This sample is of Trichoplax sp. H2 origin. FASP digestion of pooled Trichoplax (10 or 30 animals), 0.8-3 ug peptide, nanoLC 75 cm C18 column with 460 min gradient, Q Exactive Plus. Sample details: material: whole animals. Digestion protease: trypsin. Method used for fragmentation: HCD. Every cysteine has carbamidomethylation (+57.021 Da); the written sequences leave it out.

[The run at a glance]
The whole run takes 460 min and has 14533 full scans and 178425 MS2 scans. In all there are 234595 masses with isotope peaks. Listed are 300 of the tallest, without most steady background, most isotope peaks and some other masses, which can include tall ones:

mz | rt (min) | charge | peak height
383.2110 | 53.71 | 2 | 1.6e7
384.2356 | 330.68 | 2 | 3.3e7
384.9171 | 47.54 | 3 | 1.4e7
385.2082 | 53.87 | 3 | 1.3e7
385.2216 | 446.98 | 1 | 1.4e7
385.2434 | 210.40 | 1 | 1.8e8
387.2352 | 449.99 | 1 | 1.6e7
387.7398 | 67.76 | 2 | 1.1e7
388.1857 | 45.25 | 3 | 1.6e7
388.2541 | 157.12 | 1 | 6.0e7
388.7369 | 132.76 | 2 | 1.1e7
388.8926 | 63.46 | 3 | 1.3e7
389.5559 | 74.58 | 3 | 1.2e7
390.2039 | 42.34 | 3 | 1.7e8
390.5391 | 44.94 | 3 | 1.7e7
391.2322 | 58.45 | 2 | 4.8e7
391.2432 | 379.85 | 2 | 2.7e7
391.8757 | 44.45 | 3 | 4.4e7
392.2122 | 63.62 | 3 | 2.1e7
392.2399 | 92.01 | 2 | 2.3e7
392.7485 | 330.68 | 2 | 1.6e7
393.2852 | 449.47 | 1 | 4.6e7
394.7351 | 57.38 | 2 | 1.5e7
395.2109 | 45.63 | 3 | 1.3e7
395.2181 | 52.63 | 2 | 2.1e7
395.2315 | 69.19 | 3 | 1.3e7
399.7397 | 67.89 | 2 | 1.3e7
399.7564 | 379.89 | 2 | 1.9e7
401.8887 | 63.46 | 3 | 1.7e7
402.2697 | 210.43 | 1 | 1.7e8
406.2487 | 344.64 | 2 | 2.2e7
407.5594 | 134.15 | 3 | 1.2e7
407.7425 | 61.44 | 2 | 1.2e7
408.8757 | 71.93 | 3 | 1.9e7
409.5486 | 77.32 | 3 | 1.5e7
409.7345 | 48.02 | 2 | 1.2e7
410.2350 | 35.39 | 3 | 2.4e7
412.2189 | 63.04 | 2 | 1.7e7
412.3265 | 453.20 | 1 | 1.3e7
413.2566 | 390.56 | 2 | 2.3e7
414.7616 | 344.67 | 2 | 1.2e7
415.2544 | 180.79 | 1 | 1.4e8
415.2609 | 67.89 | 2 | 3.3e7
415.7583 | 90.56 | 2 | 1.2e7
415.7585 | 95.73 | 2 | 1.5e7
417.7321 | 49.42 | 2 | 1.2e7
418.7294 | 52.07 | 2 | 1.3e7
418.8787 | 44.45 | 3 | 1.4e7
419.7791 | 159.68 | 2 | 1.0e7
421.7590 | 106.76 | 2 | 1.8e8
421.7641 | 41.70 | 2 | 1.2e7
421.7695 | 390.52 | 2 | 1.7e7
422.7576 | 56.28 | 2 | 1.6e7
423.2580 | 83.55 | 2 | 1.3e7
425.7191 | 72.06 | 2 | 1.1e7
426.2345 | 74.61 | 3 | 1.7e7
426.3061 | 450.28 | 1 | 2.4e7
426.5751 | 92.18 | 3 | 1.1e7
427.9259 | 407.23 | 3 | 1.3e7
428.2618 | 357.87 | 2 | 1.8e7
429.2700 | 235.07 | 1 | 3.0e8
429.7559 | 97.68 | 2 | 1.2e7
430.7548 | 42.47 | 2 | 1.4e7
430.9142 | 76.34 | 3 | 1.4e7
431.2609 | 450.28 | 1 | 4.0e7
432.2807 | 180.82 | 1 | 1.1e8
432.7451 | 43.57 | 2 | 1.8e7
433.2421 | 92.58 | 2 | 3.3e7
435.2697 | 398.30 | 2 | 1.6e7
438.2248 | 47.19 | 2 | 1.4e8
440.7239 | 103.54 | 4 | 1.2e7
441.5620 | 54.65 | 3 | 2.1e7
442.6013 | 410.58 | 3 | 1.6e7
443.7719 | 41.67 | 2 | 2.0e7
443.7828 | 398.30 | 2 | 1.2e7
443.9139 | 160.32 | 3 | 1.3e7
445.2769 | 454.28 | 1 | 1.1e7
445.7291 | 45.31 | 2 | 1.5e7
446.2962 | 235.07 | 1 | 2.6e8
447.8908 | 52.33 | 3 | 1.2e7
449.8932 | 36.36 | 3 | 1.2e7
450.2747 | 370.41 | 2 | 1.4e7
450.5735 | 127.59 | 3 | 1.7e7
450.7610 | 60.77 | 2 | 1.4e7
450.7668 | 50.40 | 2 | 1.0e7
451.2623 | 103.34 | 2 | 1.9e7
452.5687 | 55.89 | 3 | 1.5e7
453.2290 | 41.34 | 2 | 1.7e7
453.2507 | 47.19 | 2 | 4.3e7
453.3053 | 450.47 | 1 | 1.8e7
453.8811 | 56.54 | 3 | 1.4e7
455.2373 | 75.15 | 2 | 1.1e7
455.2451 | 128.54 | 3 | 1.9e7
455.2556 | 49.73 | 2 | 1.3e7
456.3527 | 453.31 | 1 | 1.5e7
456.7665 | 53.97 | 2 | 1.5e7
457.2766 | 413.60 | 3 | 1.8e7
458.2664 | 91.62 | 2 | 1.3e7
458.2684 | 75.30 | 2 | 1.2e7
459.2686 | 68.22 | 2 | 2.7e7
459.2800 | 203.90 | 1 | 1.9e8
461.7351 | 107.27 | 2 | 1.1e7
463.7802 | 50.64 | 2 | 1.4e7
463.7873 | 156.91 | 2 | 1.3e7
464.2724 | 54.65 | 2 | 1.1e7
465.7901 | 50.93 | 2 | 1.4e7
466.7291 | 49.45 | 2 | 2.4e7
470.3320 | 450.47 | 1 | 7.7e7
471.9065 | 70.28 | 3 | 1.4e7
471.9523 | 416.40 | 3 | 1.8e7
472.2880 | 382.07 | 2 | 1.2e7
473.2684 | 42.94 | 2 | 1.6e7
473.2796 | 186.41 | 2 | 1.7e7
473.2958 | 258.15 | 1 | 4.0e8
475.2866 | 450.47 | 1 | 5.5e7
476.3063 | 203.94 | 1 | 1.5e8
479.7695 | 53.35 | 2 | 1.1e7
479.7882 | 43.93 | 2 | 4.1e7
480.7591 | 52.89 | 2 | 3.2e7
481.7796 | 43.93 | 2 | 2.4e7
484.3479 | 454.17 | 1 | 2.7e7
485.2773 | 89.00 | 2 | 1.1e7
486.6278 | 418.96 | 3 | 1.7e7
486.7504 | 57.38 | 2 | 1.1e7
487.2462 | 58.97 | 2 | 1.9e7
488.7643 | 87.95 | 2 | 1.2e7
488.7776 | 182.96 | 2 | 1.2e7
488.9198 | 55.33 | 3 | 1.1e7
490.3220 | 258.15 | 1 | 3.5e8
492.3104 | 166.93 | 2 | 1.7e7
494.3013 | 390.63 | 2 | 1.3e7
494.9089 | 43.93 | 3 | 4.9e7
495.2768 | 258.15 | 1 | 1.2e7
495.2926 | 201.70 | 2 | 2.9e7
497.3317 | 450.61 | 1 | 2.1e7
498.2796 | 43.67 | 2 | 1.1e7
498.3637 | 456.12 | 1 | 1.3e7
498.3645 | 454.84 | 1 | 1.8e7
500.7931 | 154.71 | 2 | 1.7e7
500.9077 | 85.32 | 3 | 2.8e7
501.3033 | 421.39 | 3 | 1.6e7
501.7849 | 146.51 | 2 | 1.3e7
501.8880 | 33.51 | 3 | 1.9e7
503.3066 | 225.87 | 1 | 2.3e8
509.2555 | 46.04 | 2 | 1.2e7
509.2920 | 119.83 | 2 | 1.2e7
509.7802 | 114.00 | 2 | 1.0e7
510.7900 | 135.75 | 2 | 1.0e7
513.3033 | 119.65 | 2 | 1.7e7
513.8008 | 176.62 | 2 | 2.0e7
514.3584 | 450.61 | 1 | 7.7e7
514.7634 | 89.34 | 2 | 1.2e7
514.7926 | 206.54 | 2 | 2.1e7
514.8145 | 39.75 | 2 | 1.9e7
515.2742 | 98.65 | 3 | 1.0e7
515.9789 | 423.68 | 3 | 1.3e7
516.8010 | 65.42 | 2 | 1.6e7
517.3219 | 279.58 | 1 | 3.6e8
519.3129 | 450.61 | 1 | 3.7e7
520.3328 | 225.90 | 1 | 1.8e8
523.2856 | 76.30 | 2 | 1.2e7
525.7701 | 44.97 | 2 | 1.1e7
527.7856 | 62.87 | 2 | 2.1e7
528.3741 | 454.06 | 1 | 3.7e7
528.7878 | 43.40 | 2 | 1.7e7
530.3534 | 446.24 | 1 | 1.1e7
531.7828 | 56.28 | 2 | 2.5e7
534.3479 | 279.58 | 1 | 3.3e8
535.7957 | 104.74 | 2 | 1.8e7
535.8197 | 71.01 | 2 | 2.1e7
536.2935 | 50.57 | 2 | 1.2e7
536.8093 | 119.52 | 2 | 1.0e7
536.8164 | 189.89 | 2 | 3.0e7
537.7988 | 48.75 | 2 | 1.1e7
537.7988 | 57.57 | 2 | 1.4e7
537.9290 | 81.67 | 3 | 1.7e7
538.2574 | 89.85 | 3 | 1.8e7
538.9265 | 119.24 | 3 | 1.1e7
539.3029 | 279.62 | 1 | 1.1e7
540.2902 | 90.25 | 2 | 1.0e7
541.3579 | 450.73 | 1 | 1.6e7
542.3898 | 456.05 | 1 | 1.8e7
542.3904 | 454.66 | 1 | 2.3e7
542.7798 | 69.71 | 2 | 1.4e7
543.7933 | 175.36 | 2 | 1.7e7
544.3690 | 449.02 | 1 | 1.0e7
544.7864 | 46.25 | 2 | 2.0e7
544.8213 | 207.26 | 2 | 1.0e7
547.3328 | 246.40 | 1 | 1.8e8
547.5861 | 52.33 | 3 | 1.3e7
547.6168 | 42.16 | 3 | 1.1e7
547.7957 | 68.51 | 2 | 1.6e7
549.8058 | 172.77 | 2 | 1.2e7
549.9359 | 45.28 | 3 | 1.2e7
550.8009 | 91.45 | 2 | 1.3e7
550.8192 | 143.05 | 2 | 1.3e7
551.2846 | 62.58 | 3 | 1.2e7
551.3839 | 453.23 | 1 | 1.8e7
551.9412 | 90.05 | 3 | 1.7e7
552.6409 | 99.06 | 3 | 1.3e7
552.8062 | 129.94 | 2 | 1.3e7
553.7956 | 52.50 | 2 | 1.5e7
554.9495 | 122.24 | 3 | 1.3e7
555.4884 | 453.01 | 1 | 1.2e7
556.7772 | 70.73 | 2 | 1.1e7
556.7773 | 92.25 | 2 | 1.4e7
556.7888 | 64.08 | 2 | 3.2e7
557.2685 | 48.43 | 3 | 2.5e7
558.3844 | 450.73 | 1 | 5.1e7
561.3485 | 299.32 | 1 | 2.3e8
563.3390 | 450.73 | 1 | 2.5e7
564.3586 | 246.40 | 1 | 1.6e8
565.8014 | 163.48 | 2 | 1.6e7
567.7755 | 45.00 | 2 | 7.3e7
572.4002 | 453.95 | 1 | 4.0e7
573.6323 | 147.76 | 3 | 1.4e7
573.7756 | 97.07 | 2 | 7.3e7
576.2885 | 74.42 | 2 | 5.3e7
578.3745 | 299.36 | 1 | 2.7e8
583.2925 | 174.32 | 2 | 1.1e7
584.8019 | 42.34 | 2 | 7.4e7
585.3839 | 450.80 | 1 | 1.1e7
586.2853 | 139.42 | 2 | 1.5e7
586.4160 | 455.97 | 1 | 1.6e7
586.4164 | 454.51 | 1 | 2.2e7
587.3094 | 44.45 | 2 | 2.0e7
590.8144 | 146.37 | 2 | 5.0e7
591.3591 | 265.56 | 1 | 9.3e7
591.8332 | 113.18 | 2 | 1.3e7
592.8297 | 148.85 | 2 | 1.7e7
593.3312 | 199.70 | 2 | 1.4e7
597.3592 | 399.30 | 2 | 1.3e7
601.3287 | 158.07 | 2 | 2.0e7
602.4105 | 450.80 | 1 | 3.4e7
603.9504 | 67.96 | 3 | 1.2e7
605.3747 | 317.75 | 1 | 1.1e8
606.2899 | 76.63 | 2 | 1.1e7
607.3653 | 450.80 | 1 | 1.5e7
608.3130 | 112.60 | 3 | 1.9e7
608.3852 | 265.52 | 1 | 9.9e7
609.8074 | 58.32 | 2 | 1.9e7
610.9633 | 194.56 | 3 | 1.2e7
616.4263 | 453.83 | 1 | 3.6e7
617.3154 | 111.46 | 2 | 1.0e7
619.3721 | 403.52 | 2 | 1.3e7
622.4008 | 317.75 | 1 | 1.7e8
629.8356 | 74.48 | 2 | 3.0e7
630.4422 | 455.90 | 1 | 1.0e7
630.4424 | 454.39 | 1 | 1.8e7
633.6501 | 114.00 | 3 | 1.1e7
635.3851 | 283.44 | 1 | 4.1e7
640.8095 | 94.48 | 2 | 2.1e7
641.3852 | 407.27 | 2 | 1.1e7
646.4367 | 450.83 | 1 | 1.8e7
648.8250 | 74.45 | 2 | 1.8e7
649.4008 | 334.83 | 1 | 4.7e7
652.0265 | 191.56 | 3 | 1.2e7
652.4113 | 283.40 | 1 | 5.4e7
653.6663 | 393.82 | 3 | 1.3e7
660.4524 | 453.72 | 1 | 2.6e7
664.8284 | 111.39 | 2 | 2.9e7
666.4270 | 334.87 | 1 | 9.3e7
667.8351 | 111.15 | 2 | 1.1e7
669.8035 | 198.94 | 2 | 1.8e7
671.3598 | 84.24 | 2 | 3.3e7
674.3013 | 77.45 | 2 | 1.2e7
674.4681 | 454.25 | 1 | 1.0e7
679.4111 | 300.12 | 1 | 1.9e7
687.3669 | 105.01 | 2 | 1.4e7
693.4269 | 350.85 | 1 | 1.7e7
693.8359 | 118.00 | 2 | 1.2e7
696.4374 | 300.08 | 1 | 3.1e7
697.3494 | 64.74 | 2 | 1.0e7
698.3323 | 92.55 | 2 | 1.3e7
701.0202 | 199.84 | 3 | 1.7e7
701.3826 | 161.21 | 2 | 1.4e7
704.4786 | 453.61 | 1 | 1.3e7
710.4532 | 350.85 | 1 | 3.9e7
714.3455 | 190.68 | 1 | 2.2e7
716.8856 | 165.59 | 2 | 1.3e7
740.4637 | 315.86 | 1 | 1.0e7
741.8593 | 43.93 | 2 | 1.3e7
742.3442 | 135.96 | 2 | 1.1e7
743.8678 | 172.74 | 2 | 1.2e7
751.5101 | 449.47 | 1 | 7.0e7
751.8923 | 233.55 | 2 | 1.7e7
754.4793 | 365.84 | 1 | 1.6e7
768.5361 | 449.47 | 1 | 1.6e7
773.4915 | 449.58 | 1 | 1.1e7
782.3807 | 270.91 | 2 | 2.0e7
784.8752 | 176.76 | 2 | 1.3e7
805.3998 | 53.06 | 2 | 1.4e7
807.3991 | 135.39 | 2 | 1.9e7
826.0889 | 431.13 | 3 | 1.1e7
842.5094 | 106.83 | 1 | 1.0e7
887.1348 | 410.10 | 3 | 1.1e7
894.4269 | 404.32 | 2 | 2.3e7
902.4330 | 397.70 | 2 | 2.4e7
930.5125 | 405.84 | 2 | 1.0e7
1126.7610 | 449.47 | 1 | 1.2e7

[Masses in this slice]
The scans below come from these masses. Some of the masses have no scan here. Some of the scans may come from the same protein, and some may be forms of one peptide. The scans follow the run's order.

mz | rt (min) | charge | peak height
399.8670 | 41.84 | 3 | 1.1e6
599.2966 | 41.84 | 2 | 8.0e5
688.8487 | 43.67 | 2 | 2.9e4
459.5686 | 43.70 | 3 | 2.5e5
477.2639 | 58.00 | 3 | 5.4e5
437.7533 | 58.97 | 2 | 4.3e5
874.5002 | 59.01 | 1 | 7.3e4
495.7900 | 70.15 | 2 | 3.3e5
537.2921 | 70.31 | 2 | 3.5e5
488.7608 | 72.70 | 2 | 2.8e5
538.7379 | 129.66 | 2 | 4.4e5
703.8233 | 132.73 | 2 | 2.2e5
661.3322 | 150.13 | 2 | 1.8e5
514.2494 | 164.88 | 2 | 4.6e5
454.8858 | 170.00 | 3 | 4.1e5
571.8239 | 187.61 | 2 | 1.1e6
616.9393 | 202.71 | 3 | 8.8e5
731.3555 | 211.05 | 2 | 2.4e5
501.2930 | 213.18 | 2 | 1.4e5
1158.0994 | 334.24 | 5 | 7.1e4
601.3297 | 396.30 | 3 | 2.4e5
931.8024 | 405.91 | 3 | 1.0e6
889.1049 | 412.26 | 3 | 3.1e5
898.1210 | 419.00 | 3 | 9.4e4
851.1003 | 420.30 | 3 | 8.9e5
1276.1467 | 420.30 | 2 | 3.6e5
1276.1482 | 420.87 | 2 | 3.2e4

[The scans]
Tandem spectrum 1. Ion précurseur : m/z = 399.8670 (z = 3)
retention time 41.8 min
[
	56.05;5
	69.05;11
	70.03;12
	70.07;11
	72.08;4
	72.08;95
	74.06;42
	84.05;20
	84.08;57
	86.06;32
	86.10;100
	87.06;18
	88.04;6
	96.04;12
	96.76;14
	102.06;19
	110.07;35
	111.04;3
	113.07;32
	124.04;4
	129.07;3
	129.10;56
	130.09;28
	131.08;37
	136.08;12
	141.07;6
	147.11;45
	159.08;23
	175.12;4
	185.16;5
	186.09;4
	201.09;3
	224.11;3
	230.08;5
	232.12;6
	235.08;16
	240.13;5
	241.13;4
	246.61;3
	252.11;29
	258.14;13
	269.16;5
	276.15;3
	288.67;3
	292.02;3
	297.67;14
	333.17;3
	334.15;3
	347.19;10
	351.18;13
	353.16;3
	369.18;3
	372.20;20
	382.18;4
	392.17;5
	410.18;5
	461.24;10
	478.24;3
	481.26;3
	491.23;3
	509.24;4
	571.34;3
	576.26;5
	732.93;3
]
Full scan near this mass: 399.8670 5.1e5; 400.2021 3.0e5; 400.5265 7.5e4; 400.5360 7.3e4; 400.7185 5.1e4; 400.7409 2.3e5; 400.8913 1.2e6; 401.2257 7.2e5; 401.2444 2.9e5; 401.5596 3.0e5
Peptide call: GTNHVLDNAEK
Match probability: 99%
Peak labels: Imm-L/I at 86.10, Imm-V at 72.08, Imm-K-17 at 84.08, y1-18 at 129.10, y1 at 147.11, y1^2+ at 74.06, a2 at 131.08, Imm-H at 110.07, int. NH at 252.11, y1-17 at 130.09, b2 at 159.08, Imm-E-18 at 84.05, Imm-E at 102.06, Imm-N at 87.06, int. NHV at 351.18, y2-18 at 258.14, y3 at 347.19, y4 at 461.24, b2-18 at 141.07, Imm-D at 88.04, int. DN at 230.08, y5 at 576.26, b4 at 410.18, b4-18 at 392.17, b5 at 509.24, a4 at 382.18, int. NA at 186.09, b7^2+ at 369.18, y2 at 276.15, int. AE at 201.09, b5-18 at 491.23, int. NH-28 at 224.11, int. TNH at 353.16

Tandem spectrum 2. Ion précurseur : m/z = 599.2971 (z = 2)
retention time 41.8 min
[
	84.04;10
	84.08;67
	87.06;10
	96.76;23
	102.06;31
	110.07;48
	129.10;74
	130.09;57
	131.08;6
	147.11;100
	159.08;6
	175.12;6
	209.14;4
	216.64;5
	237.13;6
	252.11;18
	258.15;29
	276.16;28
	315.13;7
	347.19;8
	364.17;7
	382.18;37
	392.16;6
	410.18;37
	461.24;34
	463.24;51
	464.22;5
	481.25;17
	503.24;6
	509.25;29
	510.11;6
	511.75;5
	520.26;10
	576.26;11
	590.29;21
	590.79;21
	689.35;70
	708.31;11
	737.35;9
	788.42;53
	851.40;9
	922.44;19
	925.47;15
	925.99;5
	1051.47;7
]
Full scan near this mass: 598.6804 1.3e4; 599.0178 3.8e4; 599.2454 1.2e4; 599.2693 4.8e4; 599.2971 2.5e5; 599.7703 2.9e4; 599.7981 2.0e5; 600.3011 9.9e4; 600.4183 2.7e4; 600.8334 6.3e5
Same neutral mass as scan 1, at another charge and at about the same time. Shared peaks include scan 1's b2, b4, b5, y1, y2, y3, y4 and y5.
Peptide call: GTNHVLDNAEK
Match probability: 99%
Peak labels: y1 at 147.11, y1-18 at 129.10, y6 at 689.35, Imm-K-17 at 84.08, y1-17 at 130.09, y7 at 788.42, y8^2+ at 463.24, Imm-H at 110.07, b4 at 410.18, a4 at 382.18, y4 at 461.24, Imm-E at 102.06, b5 at 509.25, y2-18 at 258.15, y2 at 276.16, precursor-18^2+ at 590.29, precursor-17^2+ at 590.79, b9 at 922.44, int. NH at 252.11, a5 at 481.25, y8 at 925.47, y5 at 576.26, y9^2+ at 520.26, Imm-N at 87.06, Imm-E-18 at 84.04, b7 at 737.35, b8 at 851.40, y3 at 347.19, int. NAE at 315.13, b2 at 159.08, int. HV at 237.13, a2 at 131.08, b4-18 at 392.16, y9-17^2+ at 511.75, int. HV-28 at 209.14

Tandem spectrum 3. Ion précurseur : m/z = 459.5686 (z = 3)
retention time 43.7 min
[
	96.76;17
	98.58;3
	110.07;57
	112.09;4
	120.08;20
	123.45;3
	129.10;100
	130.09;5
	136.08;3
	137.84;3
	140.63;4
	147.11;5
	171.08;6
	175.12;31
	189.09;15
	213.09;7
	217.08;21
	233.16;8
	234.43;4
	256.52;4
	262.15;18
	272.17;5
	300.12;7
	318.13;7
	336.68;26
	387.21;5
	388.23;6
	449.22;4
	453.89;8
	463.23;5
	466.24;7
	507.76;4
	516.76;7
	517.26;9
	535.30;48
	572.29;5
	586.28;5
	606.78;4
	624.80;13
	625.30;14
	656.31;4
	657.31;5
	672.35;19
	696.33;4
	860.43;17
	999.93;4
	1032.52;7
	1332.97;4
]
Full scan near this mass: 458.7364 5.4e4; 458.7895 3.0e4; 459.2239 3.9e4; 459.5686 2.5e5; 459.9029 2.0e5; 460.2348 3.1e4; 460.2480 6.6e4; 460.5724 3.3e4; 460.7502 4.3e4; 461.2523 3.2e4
Peptide call: KSETASTHFNVR
Match probability: 99%
Peak labels: Imm-H at 110.07, y4 at 535.30, y1 at 175.12, y5^2+ at 336.68, int. SE at 217.08, Imm-F at 120.08, y5 at 672.35, y7 at 860.43, int. ST at 189.09, y11^2+ iso1 at 625.30, y11^2+ at 624.80, b5 at 517.26, precursor-17^3+ at 453.89, int. SET at 318.13, y9^2+ at 516.76, y9 at 1032.52, int. SET-18 at 300.12, y8^2+ at 466.24, y3 at 388.23, int. ST-18 at 171.08, y6^2+ at 387.21, b6-18 at 586.28, Imm-R-17 at 112.09, y9-18^2+ at 507.76

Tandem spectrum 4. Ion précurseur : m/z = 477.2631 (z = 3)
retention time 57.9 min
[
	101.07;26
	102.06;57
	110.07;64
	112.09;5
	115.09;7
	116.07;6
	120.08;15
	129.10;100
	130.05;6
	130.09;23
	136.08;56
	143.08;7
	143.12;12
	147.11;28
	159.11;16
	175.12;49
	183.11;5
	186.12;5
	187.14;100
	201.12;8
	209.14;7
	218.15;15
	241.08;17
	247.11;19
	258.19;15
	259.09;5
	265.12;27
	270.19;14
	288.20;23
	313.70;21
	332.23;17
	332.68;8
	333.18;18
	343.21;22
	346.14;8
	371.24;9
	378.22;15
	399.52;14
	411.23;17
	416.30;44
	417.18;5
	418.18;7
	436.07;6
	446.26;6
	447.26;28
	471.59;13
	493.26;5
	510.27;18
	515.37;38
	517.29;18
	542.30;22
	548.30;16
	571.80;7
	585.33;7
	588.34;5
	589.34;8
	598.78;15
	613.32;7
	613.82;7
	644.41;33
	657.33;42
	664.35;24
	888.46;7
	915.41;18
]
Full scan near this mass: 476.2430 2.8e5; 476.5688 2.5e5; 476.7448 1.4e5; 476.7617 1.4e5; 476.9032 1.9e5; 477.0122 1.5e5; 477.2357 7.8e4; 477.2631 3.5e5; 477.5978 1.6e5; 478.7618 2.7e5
Peptide call: RLTGNDEEVKLR
Match probability: 80%
Not ruled out: RLTGNDEEVKIR (confidence 20%)
Peak labels, assuming the first: Imm-E at 102.06, y1 at 175.12, y3 at 416.30, b6 at 657.33, y4 at 515.37, y5 at 644.41, y2 at 288.20, b5 at 542.30, y5-18^2+ at 313.70, b8 at 915.41, b4-17 at 411.23, y4^2+ at 258.19, y6-18^2+ at 378.22, b2 at 270.19, precursor-17^3+ at 471.59, b3 at 371.24, b10^2+ at 571.80, b3^2+ at 186.12, Imm-R-17 at 112.09

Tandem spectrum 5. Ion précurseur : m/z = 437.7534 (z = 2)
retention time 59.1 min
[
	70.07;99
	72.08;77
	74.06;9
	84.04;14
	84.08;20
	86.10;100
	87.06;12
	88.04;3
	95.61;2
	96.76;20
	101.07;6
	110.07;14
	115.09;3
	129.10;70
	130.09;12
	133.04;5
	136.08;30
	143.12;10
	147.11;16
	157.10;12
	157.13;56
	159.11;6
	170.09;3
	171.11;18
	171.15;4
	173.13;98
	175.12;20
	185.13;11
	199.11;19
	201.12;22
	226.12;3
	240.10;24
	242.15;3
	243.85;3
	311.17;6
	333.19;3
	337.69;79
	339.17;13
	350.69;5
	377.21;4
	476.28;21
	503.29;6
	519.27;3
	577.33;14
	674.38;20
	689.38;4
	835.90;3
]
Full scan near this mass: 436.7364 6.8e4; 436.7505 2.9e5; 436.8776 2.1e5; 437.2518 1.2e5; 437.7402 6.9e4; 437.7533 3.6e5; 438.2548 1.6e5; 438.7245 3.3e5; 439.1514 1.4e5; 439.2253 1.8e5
Peptide call: TVPTVTTR
Match probability: 95%
Peak labels: Imm-P at 70.07, a2 at 173.13, y6^2+ at 337.69, Imm-V at 72.08, b2 at 201.12, y4 at 476.28, y1 at 175.12, y6 at 674.38, int. PT at 199.11, int. PT-28 at 171.11, y5 at 577.33, a1 at 74.06, y3 at 377.21

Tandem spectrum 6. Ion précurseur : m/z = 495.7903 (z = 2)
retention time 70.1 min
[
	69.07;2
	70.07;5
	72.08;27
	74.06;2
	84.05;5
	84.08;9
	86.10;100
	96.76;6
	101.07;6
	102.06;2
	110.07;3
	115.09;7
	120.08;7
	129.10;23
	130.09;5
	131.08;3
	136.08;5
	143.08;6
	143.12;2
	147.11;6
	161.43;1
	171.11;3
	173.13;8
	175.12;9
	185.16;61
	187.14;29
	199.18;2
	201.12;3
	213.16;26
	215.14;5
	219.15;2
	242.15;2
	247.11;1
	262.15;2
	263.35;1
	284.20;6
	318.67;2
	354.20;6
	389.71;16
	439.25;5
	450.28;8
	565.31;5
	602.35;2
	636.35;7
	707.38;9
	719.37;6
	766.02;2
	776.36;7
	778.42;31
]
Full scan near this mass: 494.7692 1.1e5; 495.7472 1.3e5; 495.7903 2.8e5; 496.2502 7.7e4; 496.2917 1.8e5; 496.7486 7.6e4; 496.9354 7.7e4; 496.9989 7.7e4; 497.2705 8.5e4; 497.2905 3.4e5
Peptide call: LVAAADKFR
Match probability: 99%
Peak labels: Imm-L/I at 86.10, a2 at 185.16, y7 at 778.42, Imm-V at 72.08, b2 at 213.16, y7^2+ at 389.71, Imm-K-17 at 84.08, y6 at 707.38, y1 at 175.12, y3 at 450.28, y5 at 636.35, Imm-F at 120.08, int. AA-28 at 115.09, y6^2+ at 354.20, b3 at 284.20, int. AA at 143.08, y4 at 565.31, y8^2+ at 439.25, int. VA at 171.11, int. VA-28 at 143.12, int. VAA at 242.15, y5^2+ at 318.67

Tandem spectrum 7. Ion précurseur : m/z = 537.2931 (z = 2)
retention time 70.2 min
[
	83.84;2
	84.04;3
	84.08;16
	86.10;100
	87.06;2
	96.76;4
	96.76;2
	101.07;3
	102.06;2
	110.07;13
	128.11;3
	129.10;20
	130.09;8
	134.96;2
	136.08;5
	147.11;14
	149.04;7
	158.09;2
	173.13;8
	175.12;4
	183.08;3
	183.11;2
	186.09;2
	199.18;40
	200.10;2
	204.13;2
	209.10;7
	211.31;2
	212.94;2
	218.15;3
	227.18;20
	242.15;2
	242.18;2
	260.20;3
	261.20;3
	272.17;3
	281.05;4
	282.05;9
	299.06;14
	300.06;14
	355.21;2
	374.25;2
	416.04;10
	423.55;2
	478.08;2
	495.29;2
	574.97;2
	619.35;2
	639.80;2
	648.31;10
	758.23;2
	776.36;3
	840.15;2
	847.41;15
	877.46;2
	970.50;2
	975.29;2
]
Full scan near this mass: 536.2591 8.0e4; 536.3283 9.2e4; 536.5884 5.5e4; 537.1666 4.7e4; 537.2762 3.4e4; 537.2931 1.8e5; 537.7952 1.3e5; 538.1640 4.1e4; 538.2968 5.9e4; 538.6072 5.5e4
Peptide call: ILAQCNNLK
Match probability: 99%
Peak labels: Imm-L/I at 86.10, a2 at 199.18, b2 at 227.18, y1-18 at 129.10, Imm-K-17 at 84.08, y7 at 847.41, y1 at 147.11, y5 at 648.31, y1-17 at 130.09, Imm-Q-17 at 84.04, y2 at 260.20, Imm-Q at 101.07, y6 at 776.36, int. AQ at 200.10, Imm-N at 87.06

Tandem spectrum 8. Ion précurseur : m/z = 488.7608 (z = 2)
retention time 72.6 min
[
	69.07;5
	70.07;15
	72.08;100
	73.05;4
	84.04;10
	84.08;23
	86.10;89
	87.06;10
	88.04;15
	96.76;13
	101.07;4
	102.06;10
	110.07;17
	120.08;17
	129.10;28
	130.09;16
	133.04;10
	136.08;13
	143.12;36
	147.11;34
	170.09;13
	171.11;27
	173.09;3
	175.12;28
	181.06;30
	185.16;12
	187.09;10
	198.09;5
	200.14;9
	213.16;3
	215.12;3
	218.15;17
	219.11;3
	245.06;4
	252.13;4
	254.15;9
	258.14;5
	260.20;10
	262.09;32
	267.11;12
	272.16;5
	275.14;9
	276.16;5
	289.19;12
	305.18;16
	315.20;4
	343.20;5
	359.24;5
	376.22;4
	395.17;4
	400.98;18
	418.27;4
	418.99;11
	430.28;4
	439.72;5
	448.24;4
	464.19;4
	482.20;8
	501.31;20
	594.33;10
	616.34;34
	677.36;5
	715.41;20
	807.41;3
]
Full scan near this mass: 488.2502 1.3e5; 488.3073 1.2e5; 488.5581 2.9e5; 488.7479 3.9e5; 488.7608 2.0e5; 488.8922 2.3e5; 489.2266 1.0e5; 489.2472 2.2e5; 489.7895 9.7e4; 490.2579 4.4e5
Peptide call: VAECVISAK
Match probability: 99%
Peak labels: Imm-V at 72.08, Imm-L/I at 86.10, a2 at 143.12, y1 at 147.11, y1-18 at 129.10, b2 at 171.11, Imm-K-17 at 84.08, y2 at 218.15, y3 at 305.18, y1-17 at 130.09, Imm-E at 102.06, Imm-C(cam) at 133.04, Imm-E-18 at 84.04, y2-18 at 200.14, y6 at 677.36, a3 at 272.16, y4 at 418.27

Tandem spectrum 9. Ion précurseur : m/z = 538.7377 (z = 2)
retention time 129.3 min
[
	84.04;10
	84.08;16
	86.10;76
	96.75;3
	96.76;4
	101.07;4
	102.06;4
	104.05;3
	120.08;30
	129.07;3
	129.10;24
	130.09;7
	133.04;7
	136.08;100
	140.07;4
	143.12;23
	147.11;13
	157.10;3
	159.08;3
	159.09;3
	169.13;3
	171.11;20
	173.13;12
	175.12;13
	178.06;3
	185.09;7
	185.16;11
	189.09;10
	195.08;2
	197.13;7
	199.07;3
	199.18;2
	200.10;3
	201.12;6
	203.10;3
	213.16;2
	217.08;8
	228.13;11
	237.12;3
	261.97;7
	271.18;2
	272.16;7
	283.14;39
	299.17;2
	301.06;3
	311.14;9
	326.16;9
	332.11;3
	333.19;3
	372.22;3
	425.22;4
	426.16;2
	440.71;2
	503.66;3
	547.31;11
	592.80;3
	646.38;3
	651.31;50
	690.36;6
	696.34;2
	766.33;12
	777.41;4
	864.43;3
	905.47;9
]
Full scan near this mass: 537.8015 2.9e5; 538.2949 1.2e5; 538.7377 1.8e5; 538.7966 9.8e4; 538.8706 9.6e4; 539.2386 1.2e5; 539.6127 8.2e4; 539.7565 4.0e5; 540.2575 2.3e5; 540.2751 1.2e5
Peptide call: YFDPESYR
Match probability: 85%
Peak labels: Imm-Y at 136.08, y5 at 651.31, a2 at 283.14, Imm-F at 120.08, y1 at 175.12, y6 at 766.33, Imm-E-18 at 84.04, y5^2+ at 326.16, b2 at 311.14, Imm-E at 102.06, y3 at 425.22, b3 at 426.16

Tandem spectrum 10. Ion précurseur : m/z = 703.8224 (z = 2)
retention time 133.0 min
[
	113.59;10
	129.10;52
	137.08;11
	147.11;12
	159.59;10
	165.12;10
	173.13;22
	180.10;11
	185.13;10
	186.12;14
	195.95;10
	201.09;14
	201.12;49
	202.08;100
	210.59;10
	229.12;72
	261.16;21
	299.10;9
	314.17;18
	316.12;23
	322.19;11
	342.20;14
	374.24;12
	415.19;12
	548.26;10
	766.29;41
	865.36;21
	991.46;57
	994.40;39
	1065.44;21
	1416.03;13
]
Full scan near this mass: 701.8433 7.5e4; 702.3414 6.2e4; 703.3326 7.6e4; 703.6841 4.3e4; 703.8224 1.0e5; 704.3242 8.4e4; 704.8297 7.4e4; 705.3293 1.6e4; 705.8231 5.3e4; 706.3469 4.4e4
Peptide call: VELAEVCAACER
Match probability: 90%
Peak labels: b2 at 229.12, a2 at 201.12, y6 at 766.29, y8 at 994.40, y7 at 865.36, y9 at 1065.44, int. ELA at 314.17, b3 at 342.20

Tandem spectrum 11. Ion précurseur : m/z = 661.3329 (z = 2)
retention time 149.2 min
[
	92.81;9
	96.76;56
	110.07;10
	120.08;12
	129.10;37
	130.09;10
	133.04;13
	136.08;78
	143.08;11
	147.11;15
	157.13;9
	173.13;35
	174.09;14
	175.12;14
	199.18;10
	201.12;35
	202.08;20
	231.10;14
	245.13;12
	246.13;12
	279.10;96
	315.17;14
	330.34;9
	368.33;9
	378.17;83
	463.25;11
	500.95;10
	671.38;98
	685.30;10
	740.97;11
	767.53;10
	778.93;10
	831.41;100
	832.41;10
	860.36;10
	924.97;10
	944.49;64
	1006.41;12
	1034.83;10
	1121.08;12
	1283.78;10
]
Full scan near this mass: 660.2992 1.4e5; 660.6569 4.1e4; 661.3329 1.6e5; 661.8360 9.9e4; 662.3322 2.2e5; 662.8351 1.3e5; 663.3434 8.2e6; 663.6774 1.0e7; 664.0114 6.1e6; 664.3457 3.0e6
Peptide call: YDVICPVQTAR
Match probability: 99%
Peak labels: y7 at 831.41, y6 at 671.38, b2 at 279.10, b3 at 378.17, Imm-Y at 136.08, y8 at 944.49, y1 at 175.12, Imm-C(cam) at 133.04

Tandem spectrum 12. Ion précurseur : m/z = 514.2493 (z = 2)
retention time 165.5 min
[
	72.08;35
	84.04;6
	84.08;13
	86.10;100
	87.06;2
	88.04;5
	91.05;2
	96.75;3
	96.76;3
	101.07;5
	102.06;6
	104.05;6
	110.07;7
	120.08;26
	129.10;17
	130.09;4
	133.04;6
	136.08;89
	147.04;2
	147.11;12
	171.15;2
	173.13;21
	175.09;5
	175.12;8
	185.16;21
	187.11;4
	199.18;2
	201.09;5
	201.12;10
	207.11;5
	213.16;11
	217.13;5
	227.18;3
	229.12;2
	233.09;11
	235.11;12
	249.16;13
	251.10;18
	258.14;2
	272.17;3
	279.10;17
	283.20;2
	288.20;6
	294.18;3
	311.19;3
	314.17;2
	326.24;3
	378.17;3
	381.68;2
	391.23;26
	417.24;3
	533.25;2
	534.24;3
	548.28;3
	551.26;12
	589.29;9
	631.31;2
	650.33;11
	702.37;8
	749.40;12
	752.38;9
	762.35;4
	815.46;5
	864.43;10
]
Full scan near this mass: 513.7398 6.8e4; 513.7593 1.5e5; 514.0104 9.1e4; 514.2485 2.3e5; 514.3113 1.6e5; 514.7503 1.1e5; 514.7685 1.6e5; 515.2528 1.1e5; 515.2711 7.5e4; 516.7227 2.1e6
Peptide call: YDVVCPFK
Match probability: 99%
Peak labels: Imm-Y at 136.08, Imm-V at 72.08, y3 at 391.23, Imm-F at 120.08, a2 at 251.10, y1-18 at 129.10, b2 at 279.10, Imm-K-17 at 84.08, y1 at 147.11, y4 at 551.26, y6 at 749.40, y5 at 650.33, y7 at 864.43, Imm-C(cam) at 133.04, Imm-D at 88.04, y1-17 at 130.09, b3 at 378.17, y2 at 294.18, y4-17 at 534.24, y4-18 at 533.25, int. DVV at 314.17

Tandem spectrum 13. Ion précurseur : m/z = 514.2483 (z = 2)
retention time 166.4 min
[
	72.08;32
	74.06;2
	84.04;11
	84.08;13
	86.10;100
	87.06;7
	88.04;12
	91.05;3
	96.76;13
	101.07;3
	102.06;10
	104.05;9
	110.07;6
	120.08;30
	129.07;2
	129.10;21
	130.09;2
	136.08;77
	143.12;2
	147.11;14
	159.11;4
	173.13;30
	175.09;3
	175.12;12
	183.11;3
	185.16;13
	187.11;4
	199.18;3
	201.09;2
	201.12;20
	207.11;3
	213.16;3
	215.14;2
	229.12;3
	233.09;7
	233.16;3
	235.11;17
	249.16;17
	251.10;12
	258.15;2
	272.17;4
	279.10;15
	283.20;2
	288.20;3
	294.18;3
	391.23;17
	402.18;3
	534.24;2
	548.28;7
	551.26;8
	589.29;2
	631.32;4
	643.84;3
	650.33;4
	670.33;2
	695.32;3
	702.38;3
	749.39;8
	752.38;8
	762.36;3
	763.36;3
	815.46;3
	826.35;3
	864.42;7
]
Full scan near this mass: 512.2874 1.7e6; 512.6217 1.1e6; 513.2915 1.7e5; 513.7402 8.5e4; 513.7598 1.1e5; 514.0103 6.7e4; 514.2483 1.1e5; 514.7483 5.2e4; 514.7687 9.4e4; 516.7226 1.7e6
Same precursor as scan 12. The peaks in common include that scan's b2, y1, y2, y3, y4, y5, y6 and y7.
Peptide call: YDVVCPFK
Match probability: 99%
Peak labels: Imm-Y at 136.08, Imm-V at 72.08, Imm-F at 120.08, y1-18 at 129.10, y3 at 391.23, b2 at 279.10, y1 at 147.11, Imm-K-17 at 84.08, a2 at 251.10, Imm-D at 88.04, y4 at 551.26, y6 at 749.39, y7 at 864.42, y5 at 650.33, y2 at 294.18, y4-17 at 534.24, y1-17 at 130.09

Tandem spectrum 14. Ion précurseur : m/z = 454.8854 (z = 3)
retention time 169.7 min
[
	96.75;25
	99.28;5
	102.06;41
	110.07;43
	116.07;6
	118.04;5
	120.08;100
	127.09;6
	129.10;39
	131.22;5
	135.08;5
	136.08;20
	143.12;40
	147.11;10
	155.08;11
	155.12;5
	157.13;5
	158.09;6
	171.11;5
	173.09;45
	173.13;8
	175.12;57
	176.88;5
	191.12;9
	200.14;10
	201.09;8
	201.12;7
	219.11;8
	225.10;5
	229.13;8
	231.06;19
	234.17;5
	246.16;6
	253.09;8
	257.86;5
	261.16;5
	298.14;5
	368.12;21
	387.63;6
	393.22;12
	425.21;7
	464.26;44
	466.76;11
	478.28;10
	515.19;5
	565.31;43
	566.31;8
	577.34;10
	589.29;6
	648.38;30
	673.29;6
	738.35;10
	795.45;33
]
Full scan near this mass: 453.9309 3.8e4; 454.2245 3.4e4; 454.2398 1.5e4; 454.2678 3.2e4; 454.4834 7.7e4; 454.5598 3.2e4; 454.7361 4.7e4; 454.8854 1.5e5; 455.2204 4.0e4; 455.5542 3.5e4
Peptide call: AEDDHFAIAFAR
Match probability: 99%
Peak labels: Imm-F at 120.08, y1 at 175.12, a2 at 173.09, y4 at 464.26, Imm-H at 110.07, Imm-E at 102.06, y7 at 795.45, y6 at 648.38, int. DDH at 368.12, int. DD at 231.06, y3 at 393.22, y8^2+ at 466.76, y5 at 577.34, int. FA-28 at 191.12, int. DH at 253.09, b2 at 201.09, int. FA at 219.11, y2-17 at 229.13, y1-17 at 158.09, y2 at 246.16, int. DDHF at 515.19, int. DH-28 at 225.10

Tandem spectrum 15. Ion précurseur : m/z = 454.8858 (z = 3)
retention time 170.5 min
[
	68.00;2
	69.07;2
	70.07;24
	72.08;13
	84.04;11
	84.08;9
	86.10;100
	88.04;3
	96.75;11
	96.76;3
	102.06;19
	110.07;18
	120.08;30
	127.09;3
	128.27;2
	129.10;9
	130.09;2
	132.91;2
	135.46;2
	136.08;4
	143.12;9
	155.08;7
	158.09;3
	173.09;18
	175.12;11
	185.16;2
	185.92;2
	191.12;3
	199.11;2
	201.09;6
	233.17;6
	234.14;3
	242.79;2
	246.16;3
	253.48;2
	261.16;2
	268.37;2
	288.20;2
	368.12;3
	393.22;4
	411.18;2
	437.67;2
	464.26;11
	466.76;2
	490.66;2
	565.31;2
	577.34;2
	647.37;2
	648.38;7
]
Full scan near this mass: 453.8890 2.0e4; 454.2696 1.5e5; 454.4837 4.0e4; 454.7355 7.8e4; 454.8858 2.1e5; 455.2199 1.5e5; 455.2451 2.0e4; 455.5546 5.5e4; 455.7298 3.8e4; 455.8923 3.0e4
Same precursor as scan 14. Recurring here: that scan's b2, y1, y2, y3, y4, y5, y6 and y8^2+.
Peptide call: AEDDHFAIAFAR
Match probability: 99%
Peak labels: Imm-L/I at 86.10, Imm-F at 120.08, Imm-E at 102.06, a2 at 173.09, Imm-H at 110.07, y1 at 175.12, y4 at 464.26, Imm-E-18 at 84.04, y6 at 648.38, b2 at 201.09, y3 at 393.22, y2 at 246.16, int. DDH at 368.12, y1-17 at 158.09, Imm-D at 88.04, y5 at 577.34, y8^2+ at 466.76

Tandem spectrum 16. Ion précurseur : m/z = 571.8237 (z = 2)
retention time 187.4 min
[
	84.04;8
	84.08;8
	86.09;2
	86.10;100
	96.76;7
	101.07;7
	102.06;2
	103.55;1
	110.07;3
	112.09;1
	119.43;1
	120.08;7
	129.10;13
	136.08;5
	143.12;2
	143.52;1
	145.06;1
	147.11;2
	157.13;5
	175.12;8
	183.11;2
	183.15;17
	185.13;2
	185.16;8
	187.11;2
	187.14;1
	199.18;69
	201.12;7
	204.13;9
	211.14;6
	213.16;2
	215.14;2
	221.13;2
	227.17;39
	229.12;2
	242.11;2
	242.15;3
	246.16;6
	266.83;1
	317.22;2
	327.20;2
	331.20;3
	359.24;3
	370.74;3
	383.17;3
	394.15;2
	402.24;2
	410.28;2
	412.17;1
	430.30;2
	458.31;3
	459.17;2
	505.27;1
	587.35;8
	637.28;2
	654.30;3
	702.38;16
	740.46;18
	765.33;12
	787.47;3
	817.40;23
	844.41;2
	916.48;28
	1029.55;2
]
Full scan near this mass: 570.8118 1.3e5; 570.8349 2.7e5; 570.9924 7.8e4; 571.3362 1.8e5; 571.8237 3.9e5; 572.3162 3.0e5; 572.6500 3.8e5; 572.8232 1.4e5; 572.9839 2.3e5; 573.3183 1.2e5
Peptide call: LLVDDEVIAR
Match probability: 99%
Peak labels: Imm-L/I at 86.10, a2 at 199.18, b2 at 227.17, y8 at 916.48, y7 at 817.40, y6 at 702.38, y1 at 175.12, y5 at 587.35, int. LV-28 at 185.16, Imm-E-18 at 84.04, int. EV-28 at 201.12, y2 at 246.16, int. IA-28 at 157.13, y4 at 458.31, y3 at 359.24, Imm-E at 102.06, int. IA at 185.13, int. VDDE at 459.17, int. LV at 213.16, int. EV at 229.12, y9 at 1029.55, Imm-R-17 at 112.09

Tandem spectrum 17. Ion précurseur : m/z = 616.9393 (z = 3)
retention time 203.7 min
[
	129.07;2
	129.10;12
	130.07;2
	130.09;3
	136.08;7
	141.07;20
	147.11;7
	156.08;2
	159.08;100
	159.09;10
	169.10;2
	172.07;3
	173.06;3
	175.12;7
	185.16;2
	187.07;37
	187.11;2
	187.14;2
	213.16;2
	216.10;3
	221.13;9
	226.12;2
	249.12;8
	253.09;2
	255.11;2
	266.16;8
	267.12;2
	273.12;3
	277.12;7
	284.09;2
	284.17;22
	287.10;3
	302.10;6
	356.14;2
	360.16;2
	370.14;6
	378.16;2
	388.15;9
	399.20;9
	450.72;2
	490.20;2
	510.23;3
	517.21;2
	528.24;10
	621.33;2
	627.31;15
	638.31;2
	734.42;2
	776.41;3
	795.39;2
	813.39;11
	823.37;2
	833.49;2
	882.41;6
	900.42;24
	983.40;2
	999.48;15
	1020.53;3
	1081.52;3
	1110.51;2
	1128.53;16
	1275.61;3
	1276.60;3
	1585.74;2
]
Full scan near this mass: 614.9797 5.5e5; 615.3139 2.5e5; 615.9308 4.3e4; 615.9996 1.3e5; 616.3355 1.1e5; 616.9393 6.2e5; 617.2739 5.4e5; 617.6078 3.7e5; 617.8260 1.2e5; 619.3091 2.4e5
Peptide call: DADGNTFEVSWVEDHK
Match probability: 99%
Peak labels: a2 at 159.08, b2 at 187.07, y7 at 900.42, y2 at 284.17, y9 at 1128.53, y8 at 999.48, y5 at 627.31, y1-18 at 129.10, y6 at 813.39, y4 at 528.24, Imm-W at 159.09, int. TF-28 at 221.13, int. DGNT at 388.15, y3 at 399.20, int. TF at 249.12, y2-18 at 266.16, y1 at 147.11, int. FE at 277.12, b3 at 302.10, y7-18 at 882.41, int. GN at 172.07, int. GNT at 273.12, int. DG at 173.06, y10 at 1275.61, y4-18 at 510.23, y1-17 at 130.09, int. DGN at 287.10, int. NT at 216.10, y10^2+ at 638.31, int. TFE at 378.16, int. DH at 253.09, y14-17^2+ at 823.37, b3-18 at 284.09, y9-18 at 1110.51, int. TFE-18 at 360.16, int. VS at 187.11, int. GNT-18 at 255.11, int. VS-18 at 169.10, y7^2+ at 450.72

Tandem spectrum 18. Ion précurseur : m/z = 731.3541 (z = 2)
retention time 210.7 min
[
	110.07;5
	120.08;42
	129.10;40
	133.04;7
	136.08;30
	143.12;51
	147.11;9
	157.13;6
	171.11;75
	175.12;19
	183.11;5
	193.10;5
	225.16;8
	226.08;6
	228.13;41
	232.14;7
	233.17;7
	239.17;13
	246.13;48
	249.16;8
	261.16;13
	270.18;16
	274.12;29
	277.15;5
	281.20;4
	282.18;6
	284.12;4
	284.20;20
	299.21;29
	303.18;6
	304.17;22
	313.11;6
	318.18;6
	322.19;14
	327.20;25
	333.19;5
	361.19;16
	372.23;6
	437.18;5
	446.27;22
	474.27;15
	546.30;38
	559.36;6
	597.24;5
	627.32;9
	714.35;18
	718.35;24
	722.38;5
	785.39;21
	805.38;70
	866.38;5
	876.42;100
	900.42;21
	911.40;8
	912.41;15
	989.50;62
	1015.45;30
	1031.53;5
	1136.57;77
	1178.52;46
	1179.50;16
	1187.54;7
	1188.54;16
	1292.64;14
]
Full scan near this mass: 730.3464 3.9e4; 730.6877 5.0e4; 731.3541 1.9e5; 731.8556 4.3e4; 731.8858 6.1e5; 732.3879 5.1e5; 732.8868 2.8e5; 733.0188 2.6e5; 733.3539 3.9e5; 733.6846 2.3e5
Peptide call: VAIYDDASFAAYR
Match probability: 99%
Peak labels: b2 at 171.11, a2 at 143.12, y10 at 1178.52, Imm-F at 120.08, y9 at 1015.45, Imm-Y at 136.08, y8 at 900.42, y7 at 785.39, b3 at 284.20, y1 at 175.12, y6 at 714.35, y5 at 627.32

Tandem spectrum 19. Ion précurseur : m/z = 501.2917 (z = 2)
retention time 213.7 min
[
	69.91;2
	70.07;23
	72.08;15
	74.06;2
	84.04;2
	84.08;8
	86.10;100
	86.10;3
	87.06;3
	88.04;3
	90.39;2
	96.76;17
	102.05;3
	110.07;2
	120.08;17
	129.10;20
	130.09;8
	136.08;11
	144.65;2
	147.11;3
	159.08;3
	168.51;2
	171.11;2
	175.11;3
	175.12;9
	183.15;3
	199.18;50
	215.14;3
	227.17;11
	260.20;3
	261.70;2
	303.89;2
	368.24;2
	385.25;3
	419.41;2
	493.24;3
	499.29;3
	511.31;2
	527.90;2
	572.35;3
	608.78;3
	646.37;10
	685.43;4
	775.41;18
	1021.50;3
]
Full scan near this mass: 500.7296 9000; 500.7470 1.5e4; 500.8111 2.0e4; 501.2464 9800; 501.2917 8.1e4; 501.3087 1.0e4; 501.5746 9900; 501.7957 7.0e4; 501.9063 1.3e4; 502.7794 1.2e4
Peptide call: LIEFNPLR
Match probability: 95%
Peak labels: Imm-L/I at 86.10, a2 at 199.18, Imm-P at 70.07, y6 at 775.41, Imm-F at 120.08, b2 at 227.17, y5 at 646.37, y1 at 175.12, y3 at 385.25, y4 at 499.29, Imm-N at 87.06, Imm-E at 102.05, Imm-E-18 at 84.04

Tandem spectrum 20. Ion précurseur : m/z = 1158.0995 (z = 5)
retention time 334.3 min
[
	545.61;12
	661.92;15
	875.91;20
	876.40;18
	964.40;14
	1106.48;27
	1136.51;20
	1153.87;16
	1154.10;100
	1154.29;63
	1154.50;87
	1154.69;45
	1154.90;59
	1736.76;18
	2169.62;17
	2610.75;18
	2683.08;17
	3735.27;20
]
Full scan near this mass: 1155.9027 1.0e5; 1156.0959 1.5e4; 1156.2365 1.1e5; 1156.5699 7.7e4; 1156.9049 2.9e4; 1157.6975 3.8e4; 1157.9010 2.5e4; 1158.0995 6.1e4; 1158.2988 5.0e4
Peptide call: unidentified

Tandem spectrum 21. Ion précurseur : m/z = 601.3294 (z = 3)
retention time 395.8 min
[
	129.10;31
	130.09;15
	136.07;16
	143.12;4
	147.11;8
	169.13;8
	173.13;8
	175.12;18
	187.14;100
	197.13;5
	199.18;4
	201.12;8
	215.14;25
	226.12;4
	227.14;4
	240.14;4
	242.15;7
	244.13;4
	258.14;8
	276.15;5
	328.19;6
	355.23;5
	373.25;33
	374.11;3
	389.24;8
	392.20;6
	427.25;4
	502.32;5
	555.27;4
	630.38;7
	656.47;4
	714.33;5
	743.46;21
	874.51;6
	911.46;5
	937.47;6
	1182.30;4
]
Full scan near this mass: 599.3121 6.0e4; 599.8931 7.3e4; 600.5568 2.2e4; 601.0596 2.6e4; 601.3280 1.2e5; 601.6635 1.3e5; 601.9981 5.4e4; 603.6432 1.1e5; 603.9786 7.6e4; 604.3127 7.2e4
Peptide call: TLDKDLNQMLQLIEK
Match probability: 99%
Peak labels: a2 at 187.14, y1-18 at 129.10, b2 at 215.14, y6 at 743.46, y1-17 at 130.09, y1 at 147.11, y3 at 389.24, y2-18 at 258.14, y5 at 630.38, int. LQ at 242.15, y7 at 874.51, b7-17^2+ at 392.20, y4 at 502.32, int. LQL at 355.23, y2 at 276.15, b2-18 at 197.13, int. DK at 244.13, b5-18 at 555.27

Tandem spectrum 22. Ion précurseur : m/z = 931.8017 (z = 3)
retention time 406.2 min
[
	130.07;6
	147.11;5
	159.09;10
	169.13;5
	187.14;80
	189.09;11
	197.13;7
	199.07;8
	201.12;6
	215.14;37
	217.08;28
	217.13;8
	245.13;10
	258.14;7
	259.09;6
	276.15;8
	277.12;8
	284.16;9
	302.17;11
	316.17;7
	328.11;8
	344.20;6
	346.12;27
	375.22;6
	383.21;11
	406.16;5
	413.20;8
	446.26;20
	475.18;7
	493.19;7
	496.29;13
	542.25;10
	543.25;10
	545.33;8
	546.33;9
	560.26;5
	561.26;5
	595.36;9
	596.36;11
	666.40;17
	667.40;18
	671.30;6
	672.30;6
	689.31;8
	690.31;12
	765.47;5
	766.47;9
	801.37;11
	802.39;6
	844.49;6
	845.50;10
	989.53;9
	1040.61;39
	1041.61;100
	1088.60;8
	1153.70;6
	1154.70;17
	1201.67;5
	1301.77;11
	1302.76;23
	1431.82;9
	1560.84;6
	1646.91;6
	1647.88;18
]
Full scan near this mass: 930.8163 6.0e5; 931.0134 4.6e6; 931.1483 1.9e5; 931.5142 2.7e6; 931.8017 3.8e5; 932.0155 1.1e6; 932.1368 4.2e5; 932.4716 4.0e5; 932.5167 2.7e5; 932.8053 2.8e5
Peptide call: STPFAELQDNTTWTLVEDIESLRK
Match probability: 60%
Peak labels: b2 at 189.09, Imm-W at 159.09, y8 at 989.53, y9 at 1088.60, a3 at 258.14, y1 at 147.11, y10 at 1201.67
Probable co-eluting peptide: TLSEEFLPVWLVAVEK, charge 2, m/z 930.51; its peaks: b2 at 215.14, y2 at 276.15, b3 at 302.17, y3 at 375.22, y4 at 446.26, y5 at 545.33, b5 at 560.26, y7 at 844.49, y9 at 1040.61, y10 at 1153.70

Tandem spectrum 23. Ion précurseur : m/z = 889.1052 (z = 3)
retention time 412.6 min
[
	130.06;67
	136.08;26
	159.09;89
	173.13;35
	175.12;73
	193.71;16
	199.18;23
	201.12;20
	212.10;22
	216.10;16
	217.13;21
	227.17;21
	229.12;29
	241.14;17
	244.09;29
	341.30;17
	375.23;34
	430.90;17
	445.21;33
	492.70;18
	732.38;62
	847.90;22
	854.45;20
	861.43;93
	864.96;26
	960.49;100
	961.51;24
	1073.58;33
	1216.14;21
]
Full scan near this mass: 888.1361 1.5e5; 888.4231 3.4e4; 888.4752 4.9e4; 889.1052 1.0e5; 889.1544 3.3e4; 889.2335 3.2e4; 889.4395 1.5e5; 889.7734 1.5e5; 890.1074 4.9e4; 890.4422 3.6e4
Peptide call: STPFAELQDNTTWTLVEDIESLR
Match probability: 90%
Peak labels: y8 at 960.49, y7 at 861.43, Imm-W at 159.09, y1 at 175.12, y6 at 732.38, int. SL-28 at 173.13, y3 at 375.23, int. PFAE at 445.21, y9 at 1073.58, int. QD at 244.09, int. VE at 229.12, int. SL at 201.12, int. NT at 216.10

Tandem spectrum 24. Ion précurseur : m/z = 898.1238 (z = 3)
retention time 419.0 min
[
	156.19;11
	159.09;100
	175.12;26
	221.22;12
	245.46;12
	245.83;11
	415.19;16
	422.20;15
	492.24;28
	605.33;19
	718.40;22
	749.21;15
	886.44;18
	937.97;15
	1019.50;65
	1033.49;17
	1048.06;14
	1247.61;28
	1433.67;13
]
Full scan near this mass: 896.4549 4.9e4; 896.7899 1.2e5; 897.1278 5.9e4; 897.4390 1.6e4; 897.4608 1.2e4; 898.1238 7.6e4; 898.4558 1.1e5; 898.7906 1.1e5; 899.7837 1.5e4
Peptide call: IGSVGQDTQFLLWDIGEDILTSER
Match probability: 90%
Peak labels: Imm-W at 159.09, y9 at 1019.50, y11 at 1247.61, y4 at 492.24, y1 at 175.12, y6 at 718.40, y5 at 605.33, b10 at 1033.49

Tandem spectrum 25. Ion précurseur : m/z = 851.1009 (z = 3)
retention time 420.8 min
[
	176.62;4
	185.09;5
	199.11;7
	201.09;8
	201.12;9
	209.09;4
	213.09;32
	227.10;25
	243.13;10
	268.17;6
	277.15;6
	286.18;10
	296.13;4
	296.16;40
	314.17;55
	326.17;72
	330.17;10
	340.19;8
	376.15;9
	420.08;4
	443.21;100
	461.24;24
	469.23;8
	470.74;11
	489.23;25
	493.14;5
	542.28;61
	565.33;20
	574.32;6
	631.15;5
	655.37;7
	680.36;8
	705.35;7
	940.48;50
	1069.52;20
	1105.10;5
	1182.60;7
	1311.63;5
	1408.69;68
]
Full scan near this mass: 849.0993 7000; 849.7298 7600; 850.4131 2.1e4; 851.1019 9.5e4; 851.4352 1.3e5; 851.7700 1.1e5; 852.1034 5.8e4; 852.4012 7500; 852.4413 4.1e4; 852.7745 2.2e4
Peptide call: (+42.01)-ASIEVLPDLYPEIEPYDTGFLK
Match probability: 99%
Peak labels: b4 at 443.21, int. LPD at 326.17, y12 at 1408.69, b5 at 542.28, b3 at 314.17, y8 at 940.48, b3-18 at 296.16, int. PD at 213.09, int. PDLY at 489.23, int. PE at 227.10, y5 at 565.33, y9 at 1069.52, y8^2+ at 470.74, int. IE at 243.13, int. SIE at 330.17, a3 at 286.18, int. SI at 201.12, int. PYD at 376.15, int. PEI at 340.19, b2 at 201.09, int. PEIE at 469.23, y6 at 680.36, b6 at 655.37, int. PE-28 at 199.11, y10 at 1182.60, int. LY at 277.15, int. PD-28 at 185.09, int. PE-18 at 209.09

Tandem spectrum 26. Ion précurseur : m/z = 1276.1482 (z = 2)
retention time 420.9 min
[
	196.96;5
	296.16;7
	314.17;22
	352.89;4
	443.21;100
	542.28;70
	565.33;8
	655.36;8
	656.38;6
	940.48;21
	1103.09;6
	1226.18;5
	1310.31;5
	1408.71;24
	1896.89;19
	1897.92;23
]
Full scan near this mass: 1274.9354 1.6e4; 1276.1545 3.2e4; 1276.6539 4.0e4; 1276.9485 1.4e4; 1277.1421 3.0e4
Same neutral mass as scan 25, in a different charge state and at about the same time. Recurring here: scan 25's b3, b4, b5, b6, y5, y8 and y12.
Peptide call: (+42.01)-ASIEVLPDLYPEIEPYDTGFLK
Match probability: 90%
Peak labels: b4 at 443.21, b5 at 542.28, y12 at 1408.71, b3 at 314.17, y8 at 940.48, y16 at 1896.89, y5 at 565.33, b6 at 655.36, b3-18 at 296.16

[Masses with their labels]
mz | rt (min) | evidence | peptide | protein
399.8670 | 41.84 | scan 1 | GTNHVLDNAEK | Proline iminopeptidase (B3RT61)
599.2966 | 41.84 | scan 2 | GTNHVLDNAEK | Proline iminopeptidase (B3RT61)
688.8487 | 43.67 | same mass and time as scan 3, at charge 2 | KSETASTHFNVR | N-acetylgalactosamine kinase (B3RLB9)
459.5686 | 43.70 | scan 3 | KSETASTHFNVR | N-acetylgalactosamine kinase (B3RLB9)
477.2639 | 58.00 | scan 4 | RLTGNDEEVKLR (I or L uncertain) | Proline iminopeptidase (B3RT61)
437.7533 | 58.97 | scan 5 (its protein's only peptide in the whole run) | TVPTVTTR | PX domain-containing protein (B3RLR3) (rests on one peptide)
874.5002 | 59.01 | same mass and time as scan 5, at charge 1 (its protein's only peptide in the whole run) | TVPTVTTR | PX domain-containing protein (B3RLR3) (rests on one peptide)
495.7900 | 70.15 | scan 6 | LVAAADKFR | Proline iminopeptidase (B3RT61)
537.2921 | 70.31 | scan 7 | ILAQCNNLK | N-acetylgalactosamine kinase (B3RLB9)
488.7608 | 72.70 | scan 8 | VAECVISAK | N-acetylgalactosamine kinase (B3RLB9)
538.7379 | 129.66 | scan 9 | YFDPESYR | Proline iminopeptidase (B3RT61)
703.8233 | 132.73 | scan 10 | VELAEVCAACER | N-acetylgalactosamine kinase (B3RLB9)
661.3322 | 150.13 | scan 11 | YDVICPVQTAR | a variant or close relative of Proline iminopeptidase (B3RT61)
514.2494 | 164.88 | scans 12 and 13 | YDVVCPFK | Proline iminopeptidase (B3RT61)
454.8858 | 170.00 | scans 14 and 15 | AEDDHFAIAFAR | Proline iminopeptidase (B3RT61)
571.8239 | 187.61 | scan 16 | LLVDDEVIAR | Proline iminopeptidase (B3RT61)
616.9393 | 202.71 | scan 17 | DADGNTFEVSWVEDHK | EGF-like domain-containing protein (B3SC77)
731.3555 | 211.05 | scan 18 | VAIYDDASFAAYR | EGF-like domain-containing protein (B3SC77)
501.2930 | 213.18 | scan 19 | LIEFNPLR | N-acetylgalactosamine kinase (B3RLB9)
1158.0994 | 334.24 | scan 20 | unknown | -
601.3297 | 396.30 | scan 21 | TLDKDLNQMLQLIEK | N-acetylgalactosamine kinase (B3RLB9)
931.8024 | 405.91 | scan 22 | STPFAELQDNTTWTLVEDIESLRK (uncertain) | Proline iminopeptidase (B3RT61), if the peptide is right
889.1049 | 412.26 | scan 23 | STPFAELQDNTTWTLVEDIESLR | Proline iminopeptidase (B3RT61)
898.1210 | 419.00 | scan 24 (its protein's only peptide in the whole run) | IGSVGQDTQFLLWDIGEDILTSER | Uncharacterized protein (B3S0J2) (rests on one peptide)
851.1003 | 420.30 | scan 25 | (+42.01)-ASIEVLPDLYPEIEPYDTGFLK | Proline iminopeptidase (B3RT61)
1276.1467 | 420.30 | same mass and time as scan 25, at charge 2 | (+42.01)-ASIEVLPDLYPEIEPYDTGFLK | Proline iminopeptidase (B3RT61)
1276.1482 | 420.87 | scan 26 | (+42.01)-ASIEVLPDLYPEIEPYDTGFLK | Proline iminopeptidase (B3RT61)

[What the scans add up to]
- Scans 1, 2, 4, 6, 9, 11, 12, 13, 14, 15, 16, 23, 25 and 26: 10 peptides of Proline iminopeptidase (TRIADDRAFT_37422, B3RT61, Trichoplax adhaerens) or of its close relatives. Scan 22 may belong here too.
- Scans 3, 7, 8, 10, 19 and 21: 6 peptides of N-acetylgalactosamine kinase (TRIADDRAFT_51952, B3RLB9, Trichoplax adhaerens). These scans cover residues 177-188, 212-219, 242-271 and 284-298 of its 468 residues.
- Scans 17 and 18: 2 peptides of EGF-like domain-containing protein (TRIADDRAFT_64387, B3SC77, Trichoplax adhaerens). These scans cover residues 90-105 and 114-126 of its 930 residues.